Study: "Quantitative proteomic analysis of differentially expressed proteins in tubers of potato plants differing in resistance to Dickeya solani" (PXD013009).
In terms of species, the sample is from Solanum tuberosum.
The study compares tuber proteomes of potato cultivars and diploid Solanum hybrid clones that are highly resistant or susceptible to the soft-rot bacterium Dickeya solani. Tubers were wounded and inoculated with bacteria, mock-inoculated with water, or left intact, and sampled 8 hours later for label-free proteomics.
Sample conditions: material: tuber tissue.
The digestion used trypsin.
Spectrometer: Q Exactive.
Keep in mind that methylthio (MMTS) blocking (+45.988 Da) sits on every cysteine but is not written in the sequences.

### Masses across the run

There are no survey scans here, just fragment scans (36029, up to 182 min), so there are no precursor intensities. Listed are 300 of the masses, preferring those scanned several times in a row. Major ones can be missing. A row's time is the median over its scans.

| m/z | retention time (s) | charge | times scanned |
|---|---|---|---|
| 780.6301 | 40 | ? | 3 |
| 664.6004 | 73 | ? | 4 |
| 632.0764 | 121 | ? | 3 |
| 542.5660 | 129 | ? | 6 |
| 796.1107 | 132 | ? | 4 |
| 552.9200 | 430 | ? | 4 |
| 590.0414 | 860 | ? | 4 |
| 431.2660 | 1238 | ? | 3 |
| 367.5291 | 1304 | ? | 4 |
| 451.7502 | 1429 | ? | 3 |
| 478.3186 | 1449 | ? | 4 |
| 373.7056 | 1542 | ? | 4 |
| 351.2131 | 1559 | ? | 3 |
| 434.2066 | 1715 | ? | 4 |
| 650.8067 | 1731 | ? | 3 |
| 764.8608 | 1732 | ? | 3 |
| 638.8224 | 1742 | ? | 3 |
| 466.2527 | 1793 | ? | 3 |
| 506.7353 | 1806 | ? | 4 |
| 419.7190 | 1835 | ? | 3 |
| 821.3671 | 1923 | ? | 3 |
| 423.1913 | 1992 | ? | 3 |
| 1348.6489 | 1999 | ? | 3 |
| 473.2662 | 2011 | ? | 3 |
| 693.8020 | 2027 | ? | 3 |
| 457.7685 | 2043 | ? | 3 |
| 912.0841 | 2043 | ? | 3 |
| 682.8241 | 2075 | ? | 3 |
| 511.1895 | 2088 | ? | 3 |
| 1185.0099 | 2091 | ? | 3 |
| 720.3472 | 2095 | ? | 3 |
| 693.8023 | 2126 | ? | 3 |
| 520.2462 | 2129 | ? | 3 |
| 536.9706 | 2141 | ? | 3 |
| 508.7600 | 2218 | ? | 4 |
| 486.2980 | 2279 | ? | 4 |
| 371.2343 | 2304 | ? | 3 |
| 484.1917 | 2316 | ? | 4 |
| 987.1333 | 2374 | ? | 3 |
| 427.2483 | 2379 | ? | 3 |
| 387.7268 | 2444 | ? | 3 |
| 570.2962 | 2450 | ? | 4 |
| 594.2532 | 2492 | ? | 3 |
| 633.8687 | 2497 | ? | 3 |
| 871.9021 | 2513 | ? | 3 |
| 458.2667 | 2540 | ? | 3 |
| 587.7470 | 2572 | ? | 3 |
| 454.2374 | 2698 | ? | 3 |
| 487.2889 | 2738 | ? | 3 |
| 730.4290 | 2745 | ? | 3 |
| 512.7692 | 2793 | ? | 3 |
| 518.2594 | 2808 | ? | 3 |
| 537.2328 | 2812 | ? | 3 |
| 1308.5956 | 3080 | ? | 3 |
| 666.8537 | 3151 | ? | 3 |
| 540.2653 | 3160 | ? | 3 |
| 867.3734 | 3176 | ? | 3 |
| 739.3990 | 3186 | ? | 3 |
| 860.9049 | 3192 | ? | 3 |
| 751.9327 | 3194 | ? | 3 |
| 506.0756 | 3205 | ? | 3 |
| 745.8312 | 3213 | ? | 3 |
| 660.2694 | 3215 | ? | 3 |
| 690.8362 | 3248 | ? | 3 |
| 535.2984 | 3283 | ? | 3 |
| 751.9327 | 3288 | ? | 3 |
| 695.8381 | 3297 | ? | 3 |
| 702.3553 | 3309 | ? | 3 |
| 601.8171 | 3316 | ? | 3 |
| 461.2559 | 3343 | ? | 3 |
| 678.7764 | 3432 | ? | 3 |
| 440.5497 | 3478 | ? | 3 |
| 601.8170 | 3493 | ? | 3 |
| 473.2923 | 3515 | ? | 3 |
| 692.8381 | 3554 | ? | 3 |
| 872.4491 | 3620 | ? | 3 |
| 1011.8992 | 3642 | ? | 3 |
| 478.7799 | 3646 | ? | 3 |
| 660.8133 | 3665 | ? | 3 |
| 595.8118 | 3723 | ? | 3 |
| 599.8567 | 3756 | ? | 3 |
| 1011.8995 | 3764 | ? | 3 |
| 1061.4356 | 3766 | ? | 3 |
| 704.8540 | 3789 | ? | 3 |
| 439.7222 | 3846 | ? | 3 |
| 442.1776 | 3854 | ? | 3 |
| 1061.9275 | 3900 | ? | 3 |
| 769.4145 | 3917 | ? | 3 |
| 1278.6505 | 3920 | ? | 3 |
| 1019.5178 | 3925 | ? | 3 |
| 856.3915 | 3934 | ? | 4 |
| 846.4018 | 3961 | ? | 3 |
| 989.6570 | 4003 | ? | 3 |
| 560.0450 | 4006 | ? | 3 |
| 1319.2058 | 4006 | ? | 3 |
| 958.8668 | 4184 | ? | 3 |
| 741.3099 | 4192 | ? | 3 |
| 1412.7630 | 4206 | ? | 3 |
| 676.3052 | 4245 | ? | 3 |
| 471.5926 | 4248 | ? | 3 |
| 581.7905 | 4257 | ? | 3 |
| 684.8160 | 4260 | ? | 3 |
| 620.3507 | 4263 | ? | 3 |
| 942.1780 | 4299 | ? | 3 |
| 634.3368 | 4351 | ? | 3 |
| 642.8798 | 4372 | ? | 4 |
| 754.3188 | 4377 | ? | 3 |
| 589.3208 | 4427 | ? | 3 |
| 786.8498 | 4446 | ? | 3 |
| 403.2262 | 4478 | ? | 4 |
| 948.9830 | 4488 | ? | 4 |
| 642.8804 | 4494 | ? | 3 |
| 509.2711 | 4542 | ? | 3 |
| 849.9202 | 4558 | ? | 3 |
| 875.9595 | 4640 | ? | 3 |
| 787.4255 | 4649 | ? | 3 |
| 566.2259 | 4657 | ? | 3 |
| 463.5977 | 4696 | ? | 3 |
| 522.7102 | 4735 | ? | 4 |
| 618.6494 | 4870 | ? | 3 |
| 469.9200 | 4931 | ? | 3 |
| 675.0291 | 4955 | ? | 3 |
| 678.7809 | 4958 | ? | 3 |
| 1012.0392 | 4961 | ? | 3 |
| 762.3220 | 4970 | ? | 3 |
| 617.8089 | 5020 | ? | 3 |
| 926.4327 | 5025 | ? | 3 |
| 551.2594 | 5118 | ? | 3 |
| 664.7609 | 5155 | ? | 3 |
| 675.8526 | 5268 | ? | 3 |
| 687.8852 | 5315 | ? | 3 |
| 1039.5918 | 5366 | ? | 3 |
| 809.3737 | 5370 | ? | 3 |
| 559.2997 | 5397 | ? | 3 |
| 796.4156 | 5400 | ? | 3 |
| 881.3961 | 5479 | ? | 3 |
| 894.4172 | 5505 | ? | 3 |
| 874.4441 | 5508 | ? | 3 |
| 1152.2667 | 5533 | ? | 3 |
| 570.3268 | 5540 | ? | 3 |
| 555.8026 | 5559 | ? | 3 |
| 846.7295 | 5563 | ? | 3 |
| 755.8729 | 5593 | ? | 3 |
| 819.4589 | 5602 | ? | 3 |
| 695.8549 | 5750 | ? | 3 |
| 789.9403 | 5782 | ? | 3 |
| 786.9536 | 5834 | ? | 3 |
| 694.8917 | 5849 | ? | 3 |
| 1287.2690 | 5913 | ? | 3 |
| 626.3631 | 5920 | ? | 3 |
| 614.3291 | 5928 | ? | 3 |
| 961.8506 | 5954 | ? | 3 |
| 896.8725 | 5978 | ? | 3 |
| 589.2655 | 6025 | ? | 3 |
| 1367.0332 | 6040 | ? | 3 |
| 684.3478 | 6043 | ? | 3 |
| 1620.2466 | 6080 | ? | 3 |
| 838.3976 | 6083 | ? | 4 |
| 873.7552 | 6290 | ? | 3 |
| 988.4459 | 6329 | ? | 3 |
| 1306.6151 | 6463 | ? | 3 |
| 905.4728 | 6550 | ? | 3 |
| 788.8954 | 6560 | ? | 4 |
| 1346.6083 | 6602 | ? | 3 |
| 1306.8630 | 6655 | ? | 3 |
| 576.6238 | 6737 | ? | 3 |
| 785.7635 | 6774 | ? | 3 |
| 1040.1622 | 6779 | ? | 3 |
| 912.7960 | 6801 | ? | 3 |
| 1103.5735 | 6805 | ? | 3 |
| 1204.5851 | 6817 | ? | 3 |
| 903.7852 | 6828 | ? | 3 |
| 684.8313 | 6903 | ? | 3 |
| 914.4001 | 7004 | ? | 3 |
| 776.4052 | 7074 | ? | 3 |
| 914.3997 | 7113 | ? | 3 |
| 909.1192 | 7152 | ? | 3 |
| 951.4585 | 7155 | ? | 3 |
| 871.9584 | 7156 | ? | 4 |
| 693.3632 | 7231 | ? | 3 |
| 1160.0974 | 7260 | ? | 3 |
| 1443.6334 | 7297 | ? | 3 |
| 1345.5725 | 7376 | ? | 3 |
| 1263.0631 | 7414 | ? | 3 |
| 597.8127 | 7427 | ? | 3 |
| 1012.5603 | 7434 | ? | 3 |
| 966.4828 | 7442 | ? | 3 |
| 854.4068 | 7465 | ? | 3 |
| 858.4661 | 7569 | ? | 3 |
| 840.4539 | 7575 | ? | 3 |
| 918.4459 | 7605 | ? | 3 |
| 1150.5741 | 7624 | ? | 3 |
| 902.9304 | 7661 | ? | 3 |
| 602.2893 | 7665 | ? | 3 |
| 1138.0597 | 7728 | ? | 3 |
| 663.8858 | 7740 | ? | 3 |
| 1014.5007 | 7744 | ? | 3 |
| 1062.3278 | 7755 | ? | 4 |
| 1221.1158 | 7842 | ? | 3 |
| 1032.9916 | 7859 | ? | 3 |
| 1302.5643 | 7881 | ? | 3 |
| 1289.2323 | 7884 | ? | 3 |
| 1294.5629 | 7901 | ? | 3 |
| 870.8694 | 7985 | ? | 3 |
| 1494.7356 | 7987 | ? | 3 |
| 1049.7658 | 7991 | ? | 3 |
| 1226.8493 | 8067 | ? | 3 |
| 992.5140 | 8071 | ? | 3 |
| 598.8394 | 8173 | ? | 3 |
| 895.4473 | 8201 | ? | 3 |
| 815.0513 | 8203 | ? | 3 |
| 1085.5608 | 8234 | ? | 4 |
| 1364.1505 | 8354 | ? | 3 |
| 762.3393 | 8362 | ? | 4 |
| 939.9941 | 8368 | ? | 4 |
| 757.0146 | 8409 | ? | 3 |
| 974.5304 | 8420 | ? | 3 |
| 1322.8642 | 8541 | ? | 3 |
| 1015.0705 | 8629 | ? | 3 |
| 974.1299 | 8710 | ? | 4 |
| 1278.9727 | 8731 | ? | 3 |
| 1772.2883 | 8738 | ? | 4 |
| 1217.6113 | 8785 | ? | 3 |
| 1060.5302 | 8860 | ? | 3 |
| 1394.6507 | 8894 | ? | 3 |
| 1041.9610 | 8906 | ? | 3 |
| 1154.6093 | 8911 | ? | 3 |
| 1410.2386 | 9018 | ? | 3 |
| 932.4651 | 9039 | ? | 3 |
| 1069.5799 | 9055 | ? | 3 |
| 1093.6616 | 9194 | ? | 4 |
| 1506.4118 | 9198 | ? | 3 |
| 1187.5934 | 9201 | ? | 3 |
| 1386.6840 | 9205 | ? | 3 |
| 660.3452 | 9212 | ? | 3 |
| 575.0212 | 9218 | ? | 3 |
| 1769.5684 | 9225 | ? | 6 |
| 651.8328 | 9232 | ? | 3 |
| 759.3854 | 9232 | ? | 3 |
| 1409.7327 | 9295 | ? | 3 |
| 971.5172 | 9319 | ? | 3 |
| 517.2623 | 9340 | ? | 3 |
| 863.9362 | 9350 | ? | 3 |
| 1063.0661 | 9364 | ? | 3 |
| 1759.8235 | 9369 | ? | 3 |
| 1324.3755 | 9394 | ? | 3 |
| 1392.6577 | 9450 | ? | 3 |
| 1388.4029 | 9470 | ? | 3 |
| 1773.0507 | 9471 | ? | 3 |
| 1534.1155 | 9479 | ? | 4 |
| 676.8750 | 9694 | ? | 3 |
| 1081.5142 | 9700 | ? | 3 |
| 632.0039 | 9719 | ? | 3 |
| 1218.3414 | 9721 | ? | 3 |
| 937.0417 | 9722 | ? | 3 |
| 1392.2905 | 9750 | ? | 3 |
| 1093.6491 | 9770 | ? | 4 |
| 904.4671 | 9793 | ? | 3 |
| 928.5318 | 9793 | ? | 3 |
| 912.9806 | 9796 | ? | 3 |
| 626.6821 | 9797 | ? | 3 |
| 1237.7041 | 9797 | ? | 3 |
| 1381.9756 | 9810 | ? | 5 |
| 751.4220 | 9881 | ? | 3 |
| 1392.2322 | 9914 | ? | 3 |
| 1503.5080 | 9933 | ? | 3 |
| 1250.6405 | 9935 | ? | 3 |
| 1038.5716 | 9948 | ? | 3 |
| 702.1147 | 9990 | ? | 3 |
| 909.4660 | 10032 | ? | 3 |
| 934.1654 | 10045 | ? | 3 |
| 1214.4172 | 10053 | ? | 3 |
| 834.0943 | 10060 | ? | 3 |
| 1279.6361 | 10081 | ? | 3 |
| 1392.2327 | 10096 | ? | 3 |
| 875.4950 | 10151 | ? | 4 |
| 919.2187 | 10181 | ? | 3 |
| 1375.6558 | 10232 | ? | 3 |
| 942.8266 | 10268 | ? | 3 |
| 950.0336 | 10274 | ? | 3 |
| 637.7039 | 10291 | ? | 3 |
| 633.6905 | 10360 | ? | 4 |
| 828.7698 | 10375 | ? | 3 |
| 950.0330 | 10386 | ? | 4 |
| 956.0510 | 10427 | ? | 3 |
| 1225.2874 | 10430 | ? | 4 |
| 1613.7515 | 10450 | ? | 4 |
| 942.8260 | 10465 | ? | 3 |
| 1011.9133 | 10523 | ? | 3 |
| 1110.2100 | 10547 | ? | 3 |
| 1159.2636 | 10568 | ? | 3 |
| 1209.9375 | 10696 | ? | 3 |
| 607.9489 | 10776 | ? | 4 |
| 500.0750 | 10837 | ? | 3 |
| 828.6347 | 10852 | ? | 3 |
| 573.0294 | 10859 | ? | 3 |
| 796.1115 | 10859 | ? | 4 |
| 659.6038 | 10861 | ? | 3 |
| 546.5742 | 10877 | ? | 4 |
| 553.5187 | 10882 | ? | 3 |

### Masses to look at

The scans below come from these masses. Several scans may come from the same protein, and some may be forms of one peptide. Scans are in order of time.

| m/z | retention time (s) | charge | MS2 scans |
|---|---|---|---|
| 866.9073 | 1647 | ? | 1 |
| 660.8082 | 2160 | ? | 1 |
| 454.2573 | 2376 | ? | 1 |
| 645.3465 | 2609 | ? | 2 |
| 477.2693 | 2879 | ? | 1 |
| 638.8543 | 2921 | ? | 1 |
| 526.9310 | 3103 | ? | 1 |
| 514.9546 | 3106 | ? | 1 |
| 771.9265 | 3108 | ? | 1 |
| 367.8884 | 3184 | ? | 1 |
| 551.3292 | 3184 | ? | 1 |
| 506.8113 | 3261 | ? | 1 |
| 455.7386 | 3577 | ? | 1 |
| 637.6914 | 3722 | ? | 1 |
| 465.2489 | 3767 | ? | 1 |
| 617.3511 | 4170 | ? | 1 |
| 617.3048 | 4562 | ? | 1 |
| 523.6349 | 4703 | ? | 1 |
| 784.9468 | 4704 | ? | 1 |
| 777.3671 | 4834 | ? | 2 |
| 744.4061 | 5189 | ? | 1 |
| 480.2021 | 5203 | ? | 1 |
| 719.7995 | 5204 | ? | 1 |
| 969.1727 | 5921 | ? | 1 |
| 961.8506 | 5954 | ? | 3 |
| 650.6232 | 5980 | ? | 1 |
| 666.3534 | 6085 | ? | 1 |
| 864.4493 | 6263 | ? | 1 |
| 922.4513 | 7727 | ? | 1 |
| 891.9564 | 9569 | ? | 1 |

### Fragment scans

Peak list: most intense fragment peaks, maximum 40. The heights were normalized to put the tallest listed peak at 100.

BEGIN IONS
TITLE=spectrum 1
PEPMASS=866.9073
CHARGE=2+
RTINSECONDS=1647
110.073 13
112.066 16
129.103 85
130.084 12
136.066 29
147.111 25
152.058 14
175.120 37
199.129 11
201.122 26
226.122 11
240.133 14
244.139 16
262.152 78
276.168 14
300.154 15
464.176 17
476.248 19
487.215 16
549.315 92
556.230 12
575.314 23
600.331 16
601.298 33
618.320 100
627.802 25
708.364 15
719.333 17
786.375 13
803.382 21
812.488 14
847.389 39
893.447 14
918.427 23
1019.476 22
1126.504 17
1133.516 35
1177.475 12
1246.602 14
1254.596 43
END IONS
ID: KENDINTAGAGADVDSR
Assignment confidence: 99%
Also possible: none in contention
Protein: Glycosyltransferase family 28 N-terminal domain-containing protein (KY290_029901, A0ABQ7UNQ6)
Peaks accounted for: y1 175.120 | b2-H2O 240.133 | y2-H2O 244.139 | y2 262.152 | y4 476.248 | b4 487.215 | y7 719.333 | y9 847.389 | y10 918.427 | y11 1019.476 | y12 1133.516 | y13 1246.602

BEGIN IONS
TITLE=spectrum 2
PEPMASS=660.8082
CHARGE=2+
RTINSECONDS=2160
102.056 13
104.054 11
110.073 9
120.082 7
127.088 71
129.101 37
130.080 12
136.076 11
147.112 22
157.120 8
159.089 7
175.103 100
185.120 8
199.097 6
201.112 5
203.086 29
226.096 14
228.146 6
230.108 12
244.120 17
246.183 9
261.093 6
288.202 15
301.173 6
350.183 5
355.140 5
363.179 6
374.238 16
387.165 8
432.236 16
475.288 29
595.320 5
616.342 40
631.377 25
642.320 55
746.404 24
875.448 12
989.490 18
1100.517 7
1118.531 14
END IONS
ID: AMENEDGVTGAVK
Assignment confidence: 99%
Also possible: none in contention
Protein: Glycosyltransferase family 28 N-terminal domain-containing protein (KY290_029901, A0ABQ7UNQ6)
Peaks accounted for: immonium E 102.056 | immonium M 104.054 | y1-H2O 129.101 | y1 147.112 | b2 203.086 | y2 246.183 | y4 374.238 | y5 475.288 | y7 631.377 | y8 746.404 | y9 875.448 | y10 989.490 | y11-H2O 1100.517 | y11 1118.531

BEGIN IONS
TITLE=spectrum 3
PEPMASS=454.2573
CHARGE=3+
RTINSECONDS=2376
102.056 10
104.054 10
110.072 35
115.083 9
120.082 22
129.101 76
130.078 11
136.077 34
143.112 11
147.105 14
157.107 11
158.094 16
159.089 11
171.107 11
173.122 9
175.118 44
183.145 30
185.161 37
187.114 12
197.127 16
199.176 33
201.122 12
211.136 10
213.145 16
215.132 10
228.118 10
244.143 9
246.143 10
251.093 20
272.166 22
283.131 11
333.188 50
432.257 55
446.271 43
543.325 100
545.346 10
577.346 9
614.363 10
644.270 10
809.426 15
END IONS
ID: VLKEYNAPISAR
Assignment confidence: 90%
Also possible: none in contention
Protein: Glutaredoxin domain-containing protein (KY290_030203, A0ABQ7UMW8)
Peaks accounted for: immonium E 102.056 | immonium Y 136.077 | y1-H2O 157.107 | y1-NH3 158.094 | y1 175.118 | y5(2+) 272.166 | y3 333.188 | y4 446.271 | y5 543.325 | y6 614.363

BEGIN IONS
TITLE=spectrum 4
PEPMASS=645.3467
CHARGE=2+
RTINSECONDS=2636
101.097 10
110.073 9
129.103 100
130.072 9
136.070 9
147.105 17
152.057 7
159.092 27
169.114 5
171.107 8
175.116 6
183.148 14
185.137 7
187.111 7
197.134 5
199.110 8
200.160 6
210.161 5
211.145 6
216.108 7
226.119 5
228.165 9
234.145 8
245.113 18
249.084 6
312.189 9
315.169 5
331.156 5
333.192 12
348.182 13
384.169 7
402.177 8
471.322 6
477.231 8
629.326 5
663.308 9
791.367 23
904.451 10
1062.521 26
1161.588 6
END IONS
ID: KVSAIGAWENSK
Assignment confidence: 99%
Also possible: none in contention
Protein: Remorin (P93788)
Peaks accounted for: y1-H2O 129.103 | immonium W 159.092 | b2-H2O 210.161 | b2-NH3 211.145 | y2 234.145 | y4 477.231 | y5 663.308 | y7 791.367 | y8 904.451 | y10 1062.521 | y11 1161.588

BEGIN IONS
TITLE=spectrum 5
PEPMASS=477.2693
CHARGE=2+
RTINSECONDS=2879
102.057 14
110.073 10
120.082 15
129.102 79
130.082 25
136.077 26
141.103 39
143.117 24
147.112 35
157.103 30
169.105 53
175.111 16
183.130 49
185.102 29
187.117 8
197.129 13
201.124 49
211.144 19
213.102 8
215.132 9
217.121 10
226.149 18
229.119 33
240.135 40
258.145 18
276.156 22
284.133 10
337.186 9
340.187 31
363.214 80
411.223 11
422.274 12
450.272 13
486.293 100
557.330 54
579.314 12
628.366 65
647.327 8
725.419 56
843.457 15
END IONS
ID: IDPAAPLEK
Assignment confidence: 99%
Also possible: none in contention
Protein: S-(hydroxymethyl)glutathione dehydrogenase (KY290_037106, A0ABQ7TUJ6)
Peaks accounted for: y1-H2O 129.102 | y1 147.112 | a2 201.124 | int(PL) 211.144 | b2 229.119 | int(PAA) 240.135 | y2-H2O 258.145 | y2 276.156 | int(PAAP) 337.186 | int(PLE) 340.187 | y7(2+) 363.214 | int(APLE) 411.223 | int(PAAPL) 450.272 | y4 486.293 | y5 557.330 | int(PAAPLE) 579.314 | y6 628.366 | y7 725.419

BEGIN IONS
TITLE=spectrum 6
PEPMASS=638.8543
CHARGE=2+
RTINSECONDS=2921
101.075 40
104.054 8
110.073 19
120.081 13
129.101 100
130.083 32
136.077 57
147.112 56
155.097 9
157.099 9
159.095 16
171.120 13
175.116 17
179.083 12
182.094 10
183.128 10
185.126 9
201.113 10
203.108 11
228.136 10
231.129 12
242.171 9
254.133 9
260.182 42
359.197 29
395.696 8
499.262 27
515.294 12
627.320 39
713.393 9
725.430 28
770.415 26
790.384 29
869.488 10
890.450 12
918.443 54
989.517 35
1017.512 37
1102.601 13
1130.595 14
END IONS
ID: NRLDQYQVLK
Assignment confidence: 98%
Also possible: none in contention
Protein: Large ribosomal subunit protein uL23 N-terminal domain-containing protein (KY290_005655, A0ABQ7WES1)
Peaks accounted for: y1-H2O 129.101 | immonium Y 136.077 | y1 147.112 | b6(2+) 395.696 | b4 499.262 | b5 627.320 | b6 790.384 | a7 890.450 | b7 918.443 | a8 989.517 | b8 1017.512 | a9 1102.601 | b9 1130.595

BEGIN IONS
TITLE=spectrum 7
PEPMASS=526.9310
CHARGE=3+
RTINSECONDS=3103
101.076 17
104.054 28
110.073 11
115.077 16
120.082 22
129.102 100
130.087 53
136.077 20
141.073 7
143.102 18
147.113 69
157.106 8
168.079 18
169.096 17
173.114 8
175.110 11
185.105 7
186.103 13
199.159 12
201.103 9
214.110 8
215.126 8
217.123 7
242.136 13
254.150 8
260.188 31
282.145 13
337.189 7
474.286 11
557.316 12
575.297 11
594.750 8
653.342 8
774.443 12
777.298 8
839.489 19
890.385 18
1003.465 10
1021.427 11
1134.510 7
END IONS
ID: QGLMSDSDRDTIIK
Assignment confidence: 60%
Also possible: none in contention
Protein: argininosuccinate lyase (LOC102578683, M1AJK6), if the peptide is right
Peaks accounted for: immonium M 104.054 | y1-H2O 129.102 | y1-NH3 130.087 | y1 147.113 | b2-H2O 168.079 | b3-NH3 282.145 | y10(2+) 575.297 | b11-H2O(2+) 594.750

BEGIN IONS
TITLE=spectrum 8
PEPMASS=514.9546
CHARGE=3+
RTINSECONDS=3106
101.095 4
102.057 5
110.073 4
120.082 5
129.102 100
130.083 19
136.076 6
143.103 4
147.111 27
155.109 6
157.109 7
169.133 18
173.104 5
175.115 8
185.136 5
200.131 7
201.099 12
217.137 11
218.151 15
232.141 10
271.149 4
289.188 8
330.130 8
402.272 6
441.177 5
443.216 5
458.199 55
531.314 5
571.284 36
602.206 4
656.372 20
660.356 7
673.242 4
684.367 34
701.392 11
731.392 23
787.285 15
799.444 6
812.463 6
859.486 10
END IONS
ID: RGEDLLKAEELAAK
Assignment confidence: 99%
Also possible: none in contention
Protein: Remorin (P93788)
Peaks accounted for: y1-H2O 129.102 | y1 147.111 | y2 218.151 | y3 289.188 | int(AEE) 330.130 | y4 402.272 | b4-NH3 441.177 | int(AEEL) 443.216 | b4 458.199 | y5 531.314 | b5 571.284 | a6 656.372 | y6 660.356 | b6 684.367 | y7 731.392 | b7 812.463 | y8 859.486

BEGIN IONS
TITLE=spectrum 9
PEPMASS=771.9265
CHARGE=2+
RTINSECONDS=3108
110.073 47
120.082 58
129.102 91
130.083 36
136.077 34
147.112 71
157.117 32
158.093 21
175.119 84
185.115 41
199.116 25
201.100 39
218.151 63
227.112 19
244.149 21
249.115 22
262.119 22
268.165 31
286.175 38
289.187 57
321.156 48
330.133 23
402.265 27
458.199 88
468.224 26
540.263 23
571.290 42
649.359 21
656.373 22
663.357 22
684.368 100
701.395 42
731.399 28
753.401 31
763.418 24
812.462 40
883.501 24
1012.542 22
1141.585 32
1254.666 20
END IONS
Same neutral mass as scan 8, at another charge and at about the same time. Recurring here: that scan's b4, b6, b7, y1, y2, y3 and y7.
ID: RGEDLLKAEELAAK
Assignment confidence: 99%
Also possible: none in contention
Protein: Remorin (P93788)
Peaks accounted for: y1-H2O 129.102 | y1 147.112 | y2 218.151 | y3 289.187 | b4 458.199 | a6 656.373 | b12(2+) 663.357 | b6 684.368 | y7 731.399 | precursor-NH3(2+) 763.418 | b7 812.462 | b8 883.501 | b9 1012.542 | b10 1141.585 | b11 1254.666

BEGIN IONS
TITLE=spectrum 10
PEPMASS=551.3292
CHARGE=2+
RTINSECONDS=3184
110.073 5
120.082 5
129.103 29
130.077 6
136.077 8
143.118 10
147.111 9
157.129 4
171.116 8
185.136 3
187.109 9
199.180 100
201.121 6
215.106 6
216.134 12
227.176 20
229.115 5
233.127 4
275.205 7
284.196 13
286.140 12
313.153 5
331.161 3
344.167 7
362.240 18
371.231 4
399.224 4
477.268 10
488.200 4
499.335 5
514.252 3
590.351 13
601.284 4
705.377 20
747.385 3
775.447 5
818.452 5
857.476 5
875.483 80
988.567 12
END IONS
ID: IIGIDIDSKK
Assignment confidence: 99%
Also possible: none in contention
Protein: S-(hydroxymethyl)glutathione dehydrogenase (KY290_037106, A0ABQ7TUJ6)
Peaks accounted for: y1-H2O 129.103 | y1 147.111 | a2 199.180 | int(SK) 216.134 | b2 227.176 | y2 275.205 | b3 284.196 | int(GID) 286.140 | int(DSK-H2O) 313.153 | int(DSK) 331.161 | y3 362.240 | int(IGID) 399.224 | y4 477.268 | y5 590.351 | y6 705.377 | y8-H2O 857.476 | y8 875.483 | y9 988.567

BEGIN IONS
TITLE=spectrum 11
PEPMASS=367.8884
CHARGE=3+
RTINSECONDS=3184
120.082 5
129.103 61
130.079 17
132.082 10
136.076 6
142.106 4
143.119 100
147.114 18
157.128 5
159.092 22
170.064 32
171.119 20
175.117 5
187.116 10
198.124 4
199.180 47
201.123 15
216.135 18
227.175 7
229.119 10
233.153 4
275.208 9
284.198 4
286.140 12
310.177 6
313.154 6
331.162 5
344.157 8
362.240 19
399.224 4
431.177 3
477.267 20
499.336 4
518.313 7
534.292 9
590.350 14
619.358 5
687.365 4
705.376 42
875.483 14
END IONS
Same neutral mass as scan 10, at another charge and at about the same time. The peaks in common include scan 10's b3, y1, y2, y3, y4, y5, y6 and y8.
ID: IIGIDIDSKK
Assignment confidence: 99%
Also possible: none in contention
Protein: S-(hydroxymethyl)glutathione dehydrogenase (KY290_037106, A0ABQ7TUJ6)
Peaks accounted for: y1-H2O 129.103 | y1 147.114 | a2 199.180 | b2 227.175 | y2 275.208 | b3 284.198 | int(GID) 286.140 | int(DSK-H2O) 313.154 | int(DSK) 331.162 | y3 362.240 | int(IGID) 399.224 | int(DIDS) 431.177 | y4 477.267 | y5 590.350 | y6-H2O 687.365 | y6 705.376 | y8 875.483

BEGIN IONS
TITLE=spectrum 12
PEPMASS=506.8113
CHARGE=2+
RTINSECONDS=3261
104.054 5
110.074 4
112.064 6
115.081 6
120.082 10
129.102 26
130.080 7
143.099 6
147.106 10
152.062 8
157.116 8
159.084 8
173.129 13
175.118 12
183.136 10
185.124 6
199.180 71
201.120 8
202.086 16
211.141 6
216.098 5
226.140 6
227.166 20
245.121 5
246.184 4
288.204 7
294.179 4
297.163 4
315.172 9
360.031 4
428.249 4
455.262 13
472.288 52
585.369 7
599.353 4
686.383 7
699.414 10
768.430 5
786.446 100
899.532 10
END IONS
ID: IISNIPISR
Assignment confidence: 70%
Also possible: ILSNIPISR, probability 30%
Protein: ribose-phosphate diphosphokinase (M1BWY1)
Fragments explained for the leading candidate: y1 175.118 | a2 199.180 | y2-NH3 245.121 | b4 428.249 | y4-NH3 455.262 | y4 472.288 | y5 585.369 | y6 699.414 | y7-H2O 768.430 | y7 786.446 | y8 899.532

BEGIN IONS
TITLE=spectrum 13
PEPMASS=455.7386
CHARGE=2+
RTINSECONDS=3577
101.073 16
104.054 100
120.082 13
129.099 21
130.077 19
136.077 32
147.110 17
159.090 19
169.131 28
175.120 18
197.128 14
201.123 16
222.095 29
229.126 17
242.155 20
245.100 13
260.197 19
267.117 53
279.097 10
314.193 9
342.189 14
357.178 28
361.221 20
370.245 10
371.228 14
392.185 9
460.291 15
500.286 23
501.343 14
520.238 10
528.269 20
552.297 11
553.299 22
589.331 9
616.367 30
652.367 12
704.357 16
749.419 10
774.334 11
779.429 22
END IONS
ID: MYDIQIK
Assignment confidence: 99%
Also possible: none in contention
Protein: Large ribosomal subunit protein uL23 N-terminal domain-containing protein (KY290_005655, A0ABQ7WES1)
Peaks accounted for: immonium Q 101.073 | immonium M 104.054 | immonium Y 136.077 | y1 147.110 | y2 260.197 | a2 267.117 | int(DIQ) 357.178 | y3-H2O 370.245 | y3-NH3 371.228 | int(YDI) 392.185 | y4 501.343 | int(YDIQ) 520.238 | y5 616.367 | y6 779.429

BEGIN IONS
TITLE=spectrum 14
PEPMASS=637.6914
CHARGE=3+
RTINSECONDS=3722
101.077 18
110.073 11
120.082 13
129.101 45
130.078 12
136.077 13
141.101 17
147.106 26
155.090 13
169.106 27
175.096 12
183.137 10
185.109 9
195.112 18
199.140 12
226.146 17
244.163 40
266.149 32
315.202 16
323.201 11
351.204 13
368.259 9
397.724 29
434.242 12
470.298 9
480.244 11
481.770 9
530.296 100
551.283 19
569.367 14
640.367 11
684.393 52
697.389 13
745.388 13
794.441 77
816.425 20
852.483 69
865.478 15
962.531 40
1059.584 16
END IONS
ID: KVEIVDPAPPAPGPVEAPK
Assignment confidence: 99%
Also possible: none in contention
Protein: Remorin (P93788)
Peaks accounted for: int(PP) 195.112 | y2 244.163 | int(PAP) 266.149 | y3 315.202 | int(PGPV) 351.204 | y8(2+) 397.724 | int(PAPPA) 434.242 | b4 470.298 | int(PGPVE) 480.244 | y10(2+) 481.770 | y11(2+) 530.296 | int(PGPVEA) 551.283 | b5 569.367 | y6 640.367 | b6 684.393 | y7 697.389 | y8 794.441 | b8 852.483 | y9 865.478 | y10 962.531 | y11 1059.584

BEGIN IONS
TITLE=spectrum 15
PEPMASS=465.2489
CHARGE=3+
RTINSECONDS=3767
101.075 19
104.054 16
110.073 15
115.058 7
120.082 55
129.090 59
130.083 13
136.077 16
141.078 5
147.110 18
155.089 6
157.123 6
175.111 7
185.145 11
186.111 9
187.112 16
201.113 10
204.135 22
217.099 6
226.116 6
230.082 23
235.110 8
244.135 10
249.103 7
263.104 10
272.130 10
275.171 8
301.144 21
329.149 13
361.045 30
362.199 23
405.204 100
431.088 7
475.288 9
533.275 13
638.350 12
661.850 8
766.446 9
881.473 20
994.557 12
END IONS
ID: AGGDVIDKYISAGK
Assignment confidence: 99%
Also possible: none in contention
Protein: PA domain-containing protein (KY290_012029, A0ABQ7W2B9)
Peaks accounted for: immonium Y 136.077 | y1 147.110 | y2 204.135 | y3 275.171 | y4 362.199 | y5 475.288 | y6 638.350 | y13(2+) 661.850 | y7 766.446 | y8 881.473 | y9 994.557

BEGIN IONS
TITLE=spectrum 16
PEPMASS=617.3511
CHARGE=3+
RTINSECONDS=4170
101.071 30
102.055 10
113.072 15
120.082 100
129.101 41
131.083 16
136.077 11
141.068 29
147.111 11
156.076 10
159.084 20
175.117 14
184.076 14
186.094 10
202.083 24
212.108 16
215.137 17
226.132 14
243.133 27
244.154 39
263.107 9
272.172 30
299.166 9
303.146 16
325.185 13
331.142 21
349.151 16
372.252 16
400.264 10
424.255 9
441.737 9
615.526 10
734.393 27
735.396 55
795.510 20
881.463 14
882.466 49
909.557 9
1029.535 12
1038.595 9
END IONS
ID: GTQGIIEIENPNLVKPK
Assignment confidence: 90%
Also possible: none in contention
Protein: Casein kinase substrate phosphoprotein PP28 domain-containing protein (KY290_014490, A0ABQ7VPW2)
Peaks accounted for: immonium Q 101.071 | immonium E 102.055 | y1-H2O 129.101 | a2 131.083 | b2-H2O 141.068 | y1 147.111 | y7 795.510 | y8 909.557 | y9 1038.595

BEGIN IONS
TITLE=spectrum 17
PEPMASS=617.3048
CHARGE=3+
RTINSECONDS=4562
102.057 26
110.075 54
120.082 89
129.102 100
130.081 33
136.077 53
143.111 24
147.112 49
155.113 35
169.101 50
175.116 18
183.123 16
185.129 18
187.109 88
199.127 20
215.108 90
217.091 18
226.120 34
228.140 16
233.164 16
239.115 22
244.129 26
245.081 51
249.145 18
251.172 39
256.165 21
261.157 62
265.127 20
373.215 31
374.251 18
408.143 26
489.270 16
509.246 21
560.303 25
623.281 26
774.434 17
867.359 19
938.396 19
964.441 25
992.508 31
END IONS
ID: VDEYITHSMTLADINK
Assignment confidence: 90%
Also possible: none in contention
Protein: a variant or close relative of S-(hydroxymethyl)glutathione dehydrogenase (KY290_037106, A0ABQ7TUJ6)
Peaks accounted for: y1-H2O 129.102 | immonium Y 136.077 | y1 147.112 | a2 187.109 | y2-NH3 244.129 | y2 261.157 | int(DEY) 408.143 | y4 489.270 | y5 560.303 | y7 774.434 | y9 992.508

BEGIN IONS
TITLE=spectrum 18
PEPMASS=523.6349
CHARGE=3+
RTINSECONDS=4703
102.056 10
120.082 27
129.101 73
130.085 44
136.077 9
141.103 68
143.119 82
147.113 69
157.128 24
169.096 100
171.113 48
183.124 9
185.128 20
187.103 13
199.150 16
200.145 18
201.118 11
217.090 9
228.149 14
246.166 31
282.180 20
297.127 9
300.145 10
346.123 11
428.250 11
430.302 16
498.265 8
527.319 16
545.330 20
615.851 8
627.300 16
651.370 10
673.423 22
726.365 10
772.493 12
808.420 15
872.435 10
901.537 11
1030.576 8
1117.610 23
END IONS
ID: VAPALSEEVKDALVK
Assignment confidence: 99%
Also possible: none in contention
Protein: S1 motif domain-containing protein (KY290_017639, A0ABQ7VC39)
Peaks accounted for: immonium E 102.056 | y1-H2O 129.101 | y1-NH3 130.085 | int(AP-CO) 141.103 | a2 143.119 | y1 147.113 | int(AP) 169.096 | b2 171.113 | int(AL) 185.128 | int(PAL) 282.180 | int(SEE) 346.123 | int(KDAL) 428.250 | y4 430.302 | y5-H2O 527.319 | y5 545.330 | y11(2+) 615.851 | int(PALSEE) 627.300 | y12(2+) 651.370 | y6 673.423 | y7 772.493 | y8 901.537 | y9 1030.576 | y10 1117.610

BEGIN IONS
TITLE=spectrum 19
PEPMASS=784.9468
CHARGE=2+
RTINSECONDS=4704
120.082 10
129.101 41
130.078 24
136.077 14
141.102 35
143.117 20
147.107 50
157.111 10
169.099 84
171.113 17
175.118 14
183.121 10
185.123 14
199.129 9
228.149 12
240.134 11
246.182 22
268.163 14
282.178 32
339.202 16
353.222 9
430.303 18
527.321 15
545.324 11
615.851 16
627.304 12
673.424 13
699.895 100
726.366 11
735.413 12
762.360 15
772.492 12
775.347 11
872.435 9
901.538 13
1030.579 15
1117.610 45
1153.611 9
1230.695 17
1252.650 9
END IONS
Same neutral mass as scan 18, in a different charge state and at about the same time. Recurring here: scan 18's y4, y5, y6, y7, y8, y9, y10 and y11(2+).
ID: VAPALSEEVKDALVK
Assignment confidence: 99%
Also possible: none in contention
Protein: S1 motif domain-containing protein (KY290_017639, A0ABQ7VC39)
Peaks accounted for: y1-H2O 129.101 | int(AP-CO) 141.102 | a2 143.117 | int(AP) 169.099 | b2 171.113 | int(APA) 240.134 | y2 246.182 | b3 268.163 | b4 339.202 | y4 430.303 | y5-H2O 527.321 | y5 545.324 | y11(2+) 615.851 | y6 673.424 | y13(2+) 699.895 | y14(2+) 735.413 | y7 772.492 | y8 901.538 | y9 1030.579 | y10 1117.610 | y11 1230.695

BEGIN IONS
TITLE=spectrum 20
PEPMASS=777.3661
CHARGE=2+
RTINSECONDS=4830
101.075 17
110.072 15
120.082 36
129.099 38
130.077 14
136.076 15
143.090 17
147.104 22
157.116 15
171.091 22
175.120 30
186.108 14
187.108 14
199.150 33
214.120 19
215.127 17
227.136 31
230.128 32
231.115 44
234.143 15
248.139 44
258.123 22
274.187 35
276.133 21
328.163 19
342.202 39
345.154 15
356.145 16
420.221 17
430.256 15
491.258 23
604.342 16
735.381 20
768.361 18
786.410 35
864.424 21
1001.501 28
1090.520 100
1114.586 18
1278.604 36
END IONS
ID: QFSTPEEMLAGTSR
Assignment confidence: 99%
Also possible: none in contention
Protein: Casein kinase substrate phosphoprotein PP28 domain-containing protein (KY290_014490, A0ABQ7VPW2)
Peaks accounted for: immonium F 120.082 | y1 175.120 | a2 248.139 | b2-H2O 258.123 | b2 276.133 | b3-H2O 345.154 | int(PEE) 356.145 | y4 420.221 | y5 491.258 | y6 604.342 | y7 735.381 | precursor-H2O(2+) 768.361 | y8 864.424 | y10 1090.520 | y12 1278.604

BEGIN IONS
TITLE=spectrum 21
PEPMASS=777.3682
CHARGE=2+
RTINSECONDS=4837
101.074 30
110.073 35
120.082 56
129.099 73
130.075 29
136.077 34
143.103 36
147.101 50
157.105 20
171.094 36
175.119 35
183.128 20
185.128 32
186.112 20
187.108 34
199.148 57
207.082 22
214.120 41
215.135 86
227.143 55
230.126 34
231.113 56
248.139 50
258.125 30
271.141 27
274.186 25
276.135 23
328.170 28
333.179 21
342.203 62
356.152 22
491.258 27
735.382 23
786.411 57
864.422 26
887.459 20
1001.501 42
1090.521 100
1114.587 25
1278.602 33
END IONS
Same precursor as scan 20 and at about the same time. Shared peaks include that scan's b2, y1, y5, y7, y8, y10 and y12.
ID: QFSTPEEMLAGTSR
Assignment confidence: 90%
Also possible: none in contention
Protein: Casein kinase substrate phosphoprotein PP28 domain-containing protein (KY290_014490, A0ABQ7VPW2)
Peaks accounted for: immonium F 120.082 | y1 175.119 | a2 248.139 | b2-H2O 258.125 | b2 276.135 | y5 491.258 | y7 735.382 | y8 864.422 | y10 1090.521 | y12 1278.602

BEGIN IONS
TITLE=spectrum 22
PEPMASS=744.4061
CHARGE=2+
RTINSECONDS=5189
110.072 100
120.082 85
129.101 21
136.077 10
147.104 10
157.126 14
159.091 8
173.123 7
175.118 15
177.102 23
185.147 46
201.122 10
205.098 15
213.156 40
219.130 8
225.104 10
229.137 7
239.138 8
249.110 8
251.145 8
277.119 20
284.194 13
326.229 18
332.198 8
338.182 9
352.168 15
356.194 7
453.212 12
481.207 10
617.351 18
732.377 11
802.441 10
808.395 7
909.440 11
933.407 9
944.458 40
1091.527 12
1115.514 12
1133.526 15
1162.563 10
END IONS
ID: IVIAFPDDGAWKR
Assignment confidence: 99%
Also possible: none in contention
Protein: ribose-phosphate diphosphokinase (M1BWY1)
Peaks accounted for: immonium F 120.082 | immonium W 159.091 | y1 175.118 | b2 213.156 | int(VIA) 284.194 | int(IAF) 332.198 | y5 617.351 | y6 732.377 | y8 944.458 | y9 1091.527 | y10 1162.563

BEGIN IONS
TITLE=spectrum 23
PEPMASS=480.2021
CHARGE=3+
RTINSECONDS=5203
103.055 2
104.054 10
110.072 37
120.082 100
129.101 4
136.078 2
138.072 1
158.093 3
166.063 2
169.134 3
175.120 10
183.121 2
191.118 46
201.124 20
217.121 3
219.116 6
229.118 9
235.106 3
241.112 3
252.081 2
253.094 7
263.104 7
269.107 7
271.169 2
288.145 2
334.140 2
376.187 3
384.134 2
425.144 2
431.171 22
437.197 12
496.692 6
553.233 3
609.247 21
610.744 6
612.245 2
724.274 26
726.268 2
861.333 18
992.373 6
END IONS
ID: AFDLMHDGDCLR
Assignment confidence: 99%
Also possible: none in contention
Protein: S-(hydroxymethyl)glutathione dehydrogenase (KY290_037106, A0ABQ7TUJ6)
Peaks accounted for: immonium M 104.054 | immonium H 110.072 | immonium F 120.082 | y1-NH3 158.093 | y1 175.120 | a2 191.118 | int(DL-CO) 201.124 | b2 219.116 | int(DL) 229.118 | int(FD-CO) 235.106 | int(MH-CO) 241.112 | int(HD) 253.094 | int(FD) 263.104 | int(MH) 269.107 | b3 334.140 | int(FDL) 376.187 | int(MHD) 384.134 | int(HDGD) 425.144 | y7(2+) 431.171 | y3 437.197 | y8(2+) 496.692 | y9(2+) 553.233 | y5 609.247 | y10(2+) 610.744 | y6 724.274 | y7 861.333 | y8 992.373

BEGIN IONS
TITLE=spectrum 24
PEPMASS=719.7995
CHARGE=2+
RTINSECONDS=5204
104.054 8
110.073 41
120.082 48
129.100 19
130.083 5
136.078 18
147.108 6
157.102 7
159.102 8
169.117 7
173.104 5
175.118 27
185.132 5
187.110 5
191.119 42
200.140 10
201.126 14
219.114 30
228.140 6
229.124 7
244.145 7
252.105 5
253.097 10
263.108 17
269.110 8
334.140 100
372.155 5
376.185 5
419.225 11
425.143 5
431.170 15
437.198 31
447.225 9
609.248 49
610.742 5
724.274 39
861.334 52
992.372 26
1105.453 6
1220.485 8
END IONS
The same neutral mass as scan 23, in a different charge state and at about the same time. Recurring here: scan 23's y1, y3, y5, y6, y7, y7(2+), y8 and y10(2+).
ID: AFDLMHDGDCLR
Assignment confidence: 99%
Also possible: none in contention
Protein: S-(hydroxymethyl)glutathione dehydrogenase (KY290_037106, A0ABQ7TUJ6)
Peaks accounted for: immonium M 104.054 | immonium H 110.073 | immonium F 120.082 | y1 175.118 | a2 191.119 | b2 219.114 | b3 334.140 | int(FDL) 376.185 | int(HDGD) 425.143 | y7(2+) 431.170 | y3 437.198 | b4 447.225 | y5 609.248 | y10(2+) 610.742 | y6 724.274 | y7 861.334 | y8 992.372 | y9 1105.453 | y10 1220.485

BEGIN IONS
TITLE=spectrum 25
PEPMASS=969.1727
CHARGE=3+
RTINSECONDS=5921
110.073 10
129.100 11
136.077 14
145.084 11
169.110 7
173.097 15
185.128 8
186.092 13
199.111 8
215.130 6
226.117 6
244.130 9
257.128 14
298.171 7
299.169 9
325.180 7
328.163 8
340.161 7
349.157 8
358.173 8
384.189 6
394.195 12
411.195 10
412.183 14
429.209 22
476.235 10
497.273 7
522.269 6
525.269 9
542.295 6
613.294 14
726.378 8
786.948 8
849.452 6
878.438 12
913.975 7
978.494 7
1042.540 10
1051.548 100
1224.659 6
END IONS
ID: TAANAIYVPPAQQGAIDLQSGILHAEEK
Assignment confidence: 90%
Also possible: none in contention
Protein: PCI domain-containing protein (KY290_023805, A0ABQ7US41)
Peaks accounted for: immonium H 110.073 | immonium Y 136.077 | int(AI) 185.128 | b3-H2O 226.117 | b3 244.130 | int(NAI) 299.169 | int(AQQ) 328.163 | b4-H2O 340.161 | b4 358.173 | b5-H2O 411.195 | b5-NH3 412.183 | b5 429.209 | y4 476.235 | int(PPAQQ) 522.269 | b6-NH3 525.269 | b6 542.295 | y5 613.294 | y6 726.378 | y20-H2O(2+) 1042.540 | y20(2+) 1051.548 | y11 1224.659

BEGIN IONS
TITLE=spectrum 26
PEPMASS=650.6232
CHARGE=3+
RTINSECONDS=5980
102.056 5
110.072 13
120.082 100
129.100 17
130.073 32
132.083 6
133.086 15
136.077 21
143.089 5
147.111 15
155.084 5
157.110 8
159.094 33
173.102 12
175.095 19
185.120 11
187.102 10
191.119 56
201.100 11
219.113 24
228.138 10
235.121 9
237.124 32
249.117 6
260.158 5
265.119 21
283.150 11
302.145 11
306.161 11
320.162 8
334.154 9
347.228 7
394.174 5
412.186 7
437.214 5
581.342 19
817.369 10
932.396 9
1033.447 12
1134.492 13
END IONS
ID: AFTYFWTTDSCPHTVK
Assignment confidence: 99%
Also possible: none in contention
Protein: ribose-phosphate diphosphokinase (M1BWY1)
Peaks accounted for: immonium H 110.072 | immonium F 120.082 | immonium Y 136.077 | y1 147.111 | immonium W 159.094 | a2 191.119 | b2-H2O 201.100 | b2 219.113 | int(PH) 235.121 | int(TY-CO) 237.124 | int(TY) 265.119 | b3-H2O 302.145 | int(FW-CO) 306.161 | b3 320.162 | int(FW) 334.154 | y3 347.228 | int(FTY-H2O) 394.174 | int(FTY) 412.186 | y5 581.342 | y7 817.369 | y8 932.396 | y9 1033.447 | y10 1134.492

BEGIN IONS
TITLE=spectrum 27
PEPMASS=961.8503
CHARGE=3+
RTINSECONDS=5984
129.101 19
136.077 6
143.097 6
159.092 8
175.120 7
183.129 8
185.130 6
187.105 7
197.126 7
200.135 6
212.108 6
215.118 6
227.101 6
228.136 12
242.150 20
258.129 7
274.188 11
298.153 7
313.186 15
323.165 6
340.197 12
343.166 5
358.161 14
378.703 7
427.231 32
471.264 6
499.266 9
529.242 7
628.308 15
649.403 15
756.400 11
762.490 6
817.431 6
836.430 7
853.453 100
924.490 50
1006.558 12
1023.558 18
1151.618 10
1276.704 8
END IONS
ID: AAVAWEPNKPLVIEDVQVAPPQAGEVR
Assignment confidence: 99%
Also possible: none in contention
Protein: S-(hydroxymethyl)glutathione dehydrogenase (KY290_037106, A0ABQ7TUJ6)
Peaks accounted for: immonium W 159.092 | y1 175.120 | int(EP) 227.101 | int(VQ) 228.136 | b3 242.150 | y2 274.188 | b4 313.186 | int(PNK) 340.197 | int(IED) 358.161 | y7(2+) 378.703 | y8(2+) 427.231 | b5 499.266 | b6 628.308 | int(PNKPLV) 649.403 | y7 756.400 | b15(2+) 817.431 | y8-NH3 836.430 | y8 853.453 | y9 924.490 | y10 1023.558 | y11 1151.618 | b12 1276.704

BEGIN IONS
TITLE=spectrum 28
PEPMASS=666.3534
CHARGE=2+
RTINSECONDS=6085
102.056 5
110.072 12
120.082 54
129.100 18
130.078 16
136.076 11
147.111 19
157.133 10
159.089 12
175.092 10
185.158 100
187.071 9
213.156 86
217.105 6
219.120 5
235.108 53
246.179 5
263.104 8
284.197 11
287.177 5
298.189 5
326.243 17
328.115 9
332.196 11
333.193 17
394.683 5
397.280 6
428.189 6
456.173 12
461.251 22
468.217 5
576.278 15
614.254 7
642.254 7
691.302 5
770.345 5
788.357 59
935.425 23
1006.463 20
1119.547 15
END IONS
Compared with scan 22, the neutral mass is about 156.11 Da lighter. Moved by the same mass: scan 22's y5 to 461.251 (y4 here), y6 to 576.278 (y5 here), y8 to 788.357 (y7 here), y9 to 935.425 (y8 here), y10 to 1006.463 (y9 here).
ID: IVIAFPDDGAWK
Assignment confidence: 99%
Also possible: none in contention
Protein: ribose-phosphate diphosphokinase (M1BWY1)
Peaks accounted for: immonium F 120.082 | y1 147.111 | int(VIA) 284.197 | b3 326.243 | int(PDD) 328.115 | int(IAF) 332.196 | y2 333.193 | y7(2+) 394.683 | b4 397.280 | int(PDDGA) 456.173 | y4 461.251 | y8(2+) 468.217 | y5 576.278 | int(PDDGAW) 642.254 | y6 691.302 | y7-H2O 770.345 | y7 788.357 | y8 935.425 | y9 1006.463 | y10 1119.547

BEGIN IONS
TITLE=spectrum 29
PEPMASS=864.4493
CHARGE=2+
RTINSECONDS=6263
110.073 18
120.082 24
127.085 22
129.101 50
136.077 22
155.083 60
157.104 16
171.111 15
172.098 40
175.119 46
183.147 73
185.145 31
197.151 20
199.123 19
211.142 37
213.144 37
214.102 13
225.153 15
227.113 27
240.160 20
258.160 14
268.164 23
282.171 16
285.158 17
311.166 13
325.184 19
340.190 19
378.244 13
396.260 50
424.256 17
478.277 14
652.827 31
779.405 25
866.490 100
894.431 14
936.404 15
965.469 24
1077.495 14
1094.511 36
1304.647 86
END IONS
ID: GVGPLPIEADQFTLDR
Assignment confidence: 90%
Also possible: none in contention
Protein: Glycosyltransferase family 28 N-terminal domain-containing protein (KY290_029901, A0ABQ7UNQ6)
Peaks accounted for: immonium F 120.082 | a2 129.101 | y1 175.119 | int(GPL) 268.164 | a5 396.260 | b5 424.256 | y11(2+) 652.827 | y6 779.405 | y7 894.431 | y8 965.469 | y9-NH3 1077.495 | y9 1094.511 | y11 1304.647

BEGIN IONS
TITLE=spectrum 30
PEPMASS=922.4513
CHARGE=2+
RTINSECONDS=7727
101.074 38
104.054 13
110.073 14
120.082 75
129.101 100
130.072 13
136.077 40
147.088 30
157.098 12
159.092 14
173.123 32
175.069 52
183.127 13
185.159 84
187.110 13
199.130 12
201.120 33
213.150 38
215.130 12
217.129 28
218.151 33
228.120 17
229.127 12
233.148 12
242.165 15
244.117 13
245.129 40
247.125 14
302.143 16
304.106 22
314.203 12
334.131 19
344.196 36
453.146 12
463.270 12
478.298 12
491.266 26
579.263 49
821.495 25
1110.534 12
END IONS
ID: TSGFEIVGFEVVPCSVK
Assignment confidence: 60%
Also possible: none in contention
Protein: Transmembrane 9 superfamily member (KY290_032134, A0ABQ7UBD8), if the peptide is right
Peaks accounted for: immonium F 120.082 | y1-H2O 129.101 | y5 579.263 | y10 1110.534

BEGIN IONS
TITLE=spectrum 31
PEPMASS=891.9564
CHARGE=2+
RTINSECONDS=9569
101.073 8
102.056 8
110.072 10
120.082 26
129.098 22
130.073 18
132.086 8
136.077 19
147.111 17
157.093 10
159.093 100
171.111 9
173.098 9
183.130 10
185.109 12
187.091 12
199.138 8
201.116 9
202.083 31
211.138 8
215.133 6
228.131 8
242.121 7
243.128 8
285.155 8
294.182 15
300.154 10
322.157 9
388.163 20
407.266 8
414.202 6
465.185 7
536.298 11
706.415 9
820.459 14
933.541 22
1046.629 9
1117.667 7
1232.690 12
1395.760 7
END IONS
ID: SNWYDAILNGIEIFK
Assignment confidence: 99%
Also possible: none in contention
Protein: Protein kinase domain-containing protein (KY290_036464, A0ABQ7TU26)
Peaks accounted for: immonium E 102.056 | immonium F 120.082 | immonium Y 136.077 | y1 147.111 | immonium W 159.093 | int(GI) 171.111 | b2 202.083 | int(LNG) 285.155 | y2 294.182 | int(DAI) 300.154 | b3 388.163 | y3 407.266 | int(NGIE) 414.202 | y6 706.415 | y7 820.459 | y8 933.541 | y9 1046.629 | y10 1117.667 | y11 1232.690 | y12 1395.760

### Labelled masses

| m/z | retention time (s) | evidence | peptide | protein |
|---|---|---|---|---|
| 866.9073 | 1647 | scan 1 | KENDINTAGAGADVDSR | Glycosyltransferase family 28 N-terminal domain-containing protein (A0ABQ7UNQ6) |
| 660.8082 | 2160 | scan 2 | AMENEDGVTGAVK | Glycosyltransferase family 28 N-terminal domain-containing protein (A0ABQ7UNQ6) |
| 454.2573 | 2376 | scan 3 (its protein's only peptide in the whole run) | VLKEYNAPISAR | Glutaredoxin domain-containing protein (A0ABQ7UMW8) (rests on one peptide) |
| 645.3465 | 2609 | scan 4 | KVSAIGAWENSK | Remorin (P93788) |
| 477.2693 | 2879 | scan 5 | IDPAAPLEK | S-(hydroxymethyl)glutathione dehydrogenase (A0ABQ7TUJ6) |
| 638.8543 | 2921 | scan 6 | NRLDQYQVLK | Large ribosomal subunit protein uL23 N-terminal domain-containing protein (A0ABQ7WES1) |
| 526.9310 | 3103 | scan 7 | QGLMSDSDRDTIIK (uncertain) | argininosuccinate lyase (M1AJK6), if the peptide is right |
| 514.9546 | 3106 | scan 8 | RGEDLLKAEELAAK | Remorin (P93788) |
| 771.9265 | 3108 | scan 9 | RGEDLLKAEELAAK | Remorin (P93788) |
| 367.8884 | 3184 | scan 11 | IIGIDIDSKK | S-(hydroxymethyl)glutathione dehydrogenase (A0ABQ7TUJ6) |
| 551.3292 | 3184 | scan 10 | IIGIDIDSKK | S-(hydroxymethyl)glutathione dehydrogenase (A0ABQ7TUJ6) |
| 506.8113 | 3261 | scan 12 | IISNIPISR (I or L uncertain) | ribose-phosphate diphosphokinase (M1BWY1) |
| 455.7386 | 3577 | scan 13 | MYDIQIK | Large ribosomal subunit protein uL23 N-terminal domain-containing protein (A0ABQ7WES1) |
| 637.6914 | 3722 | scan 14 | KVEIVDPAPPAPGPVEAPK | Remorin (P93788) |
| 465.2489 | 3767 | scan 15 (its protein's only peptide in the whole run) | AGGDVIDKYISAGK | PA domain-containing protein (A0ABQ7W2B9) (rests on one peptide) |
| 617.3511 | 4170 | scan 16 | GTQGIIEIENPNLVKPK | Casein kinase substrate phosphoprotein PP28 domain-containing protein (A0ABQ7VPW2) |
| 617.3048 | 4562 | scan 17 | VDEYITHSMTLADINK | a variant or close relative of S-(hydroxymethyl)glutathione dehydrogenase (A0ABQ7TUJ6) |
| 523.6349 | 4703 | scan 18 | VAPALSEEVKDALVK | S1 motif domain-containing protein (A0ABQ7VC39) |
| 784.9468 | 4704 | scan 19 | VAPALSEEVKDALVK | S1 motif domain-containing protein (A0ABQ7VC39) |
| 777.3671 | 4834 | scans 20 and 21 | QFSTPEEMLAGTSR | Casein kinase substrate phosphoprotein PP28 domain-containing protein (A0ABQ7VPW2) |
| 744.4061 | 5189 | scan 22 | IVIAFPDDGAWKR | ribose-phosphate diphosphokinase (M1BWY1) |
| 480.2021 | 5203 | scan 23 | AFDLMHDGDCLR | S-(hydroxymethyl)glutathione dehydrogenase (A0ABQ7TUJ6) |
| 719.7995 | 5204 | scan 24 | AFDLMHDGDCLR | S-(hydroxymethyl)glutathione dehydrogenase (A0ABQ7TUJ6) |
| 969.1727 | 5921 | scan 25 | TAANAIYVPPAQQGAIDLQSGILHAEEK | PCI domain-containing protein (A0ABQ7US41) |
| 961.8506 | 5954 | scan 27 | AAVAWEPNKPLVIEDVQVAPPQAGEVR | S-(hydroxymethyl)glutathione dehydrogenase (A0ABQ7TUJ6) |
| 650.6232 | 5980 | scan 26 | AFTYFWTTDSCPHTVK | ribose-phosphate diphosphokinase (M1BWY1) |
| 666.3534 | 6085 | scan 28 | IVIAFPDDGAWK | ribose-phosphate diphosphokinase (M1BWY1) |
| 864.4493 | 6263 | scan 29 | GVGPLPIEADQFTLDR | Glycosyltransferase family 28 N-terminal domain-containing protein (A0ABQ7UNQ6) |
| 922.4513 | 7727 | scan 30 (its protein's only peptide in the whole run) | TSGFEIVGFEVVPCSVK (uncertain) | Transmembrane 9 superfamily member (A0ABQ7UBD8), if the peptide is right (rests on one peptide) |
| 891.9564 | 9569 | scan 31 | SNWYDAILNGIEIFK | Protein kinase domain-containing protein (A0ABQ7TU26) |

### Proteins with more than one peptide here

- Scans 1, 2 and 29: 3 peptides of Glycosyltransferase family 28 N-terminal domain-containing protein (KY290_029901, A0ABQ7UNQ6). These scans cover residues 38-54, 546-561 and 584-596 of its 628 residues.
- Scans 4, 8, 9 and 14: 3 peptides of Remorin (P93788). These scans cover residues 8-26, 111-122 and 170-183 of its 198 residues.
- Scans 5, 10, 11, 17, 23, 24 and 27: 5 peptides of S-(hydroxymethyl)glutathione dehydrogenase (KY290_037106, A0ABQ7TUJ6) or of its close relatives.
- Scans 6 and 13: 2 peptides of Large ribosomal subunit protein uL23 N-terminal domain-containing protein (KY290_005655, A0ABQ7WES1). These scans cover residues 101-110 and 148-154 of its 188 residues.
- Scans 12, 22, 26 and 28: 4 peptides of ribose-phosphate diphosphokinase (M1BWY1). These scans cover residues 119-127, 175-187 and 278-293 of its 316 residues.
- Scans 16, 20 and 21: 2 peptides of Casein kinase substrate phosphoprotein PP28 domain-containing protein (KY290_014490, A0ABQ7VPW2). These scans cover residues 15-28 and 61-77 of its 158 residues.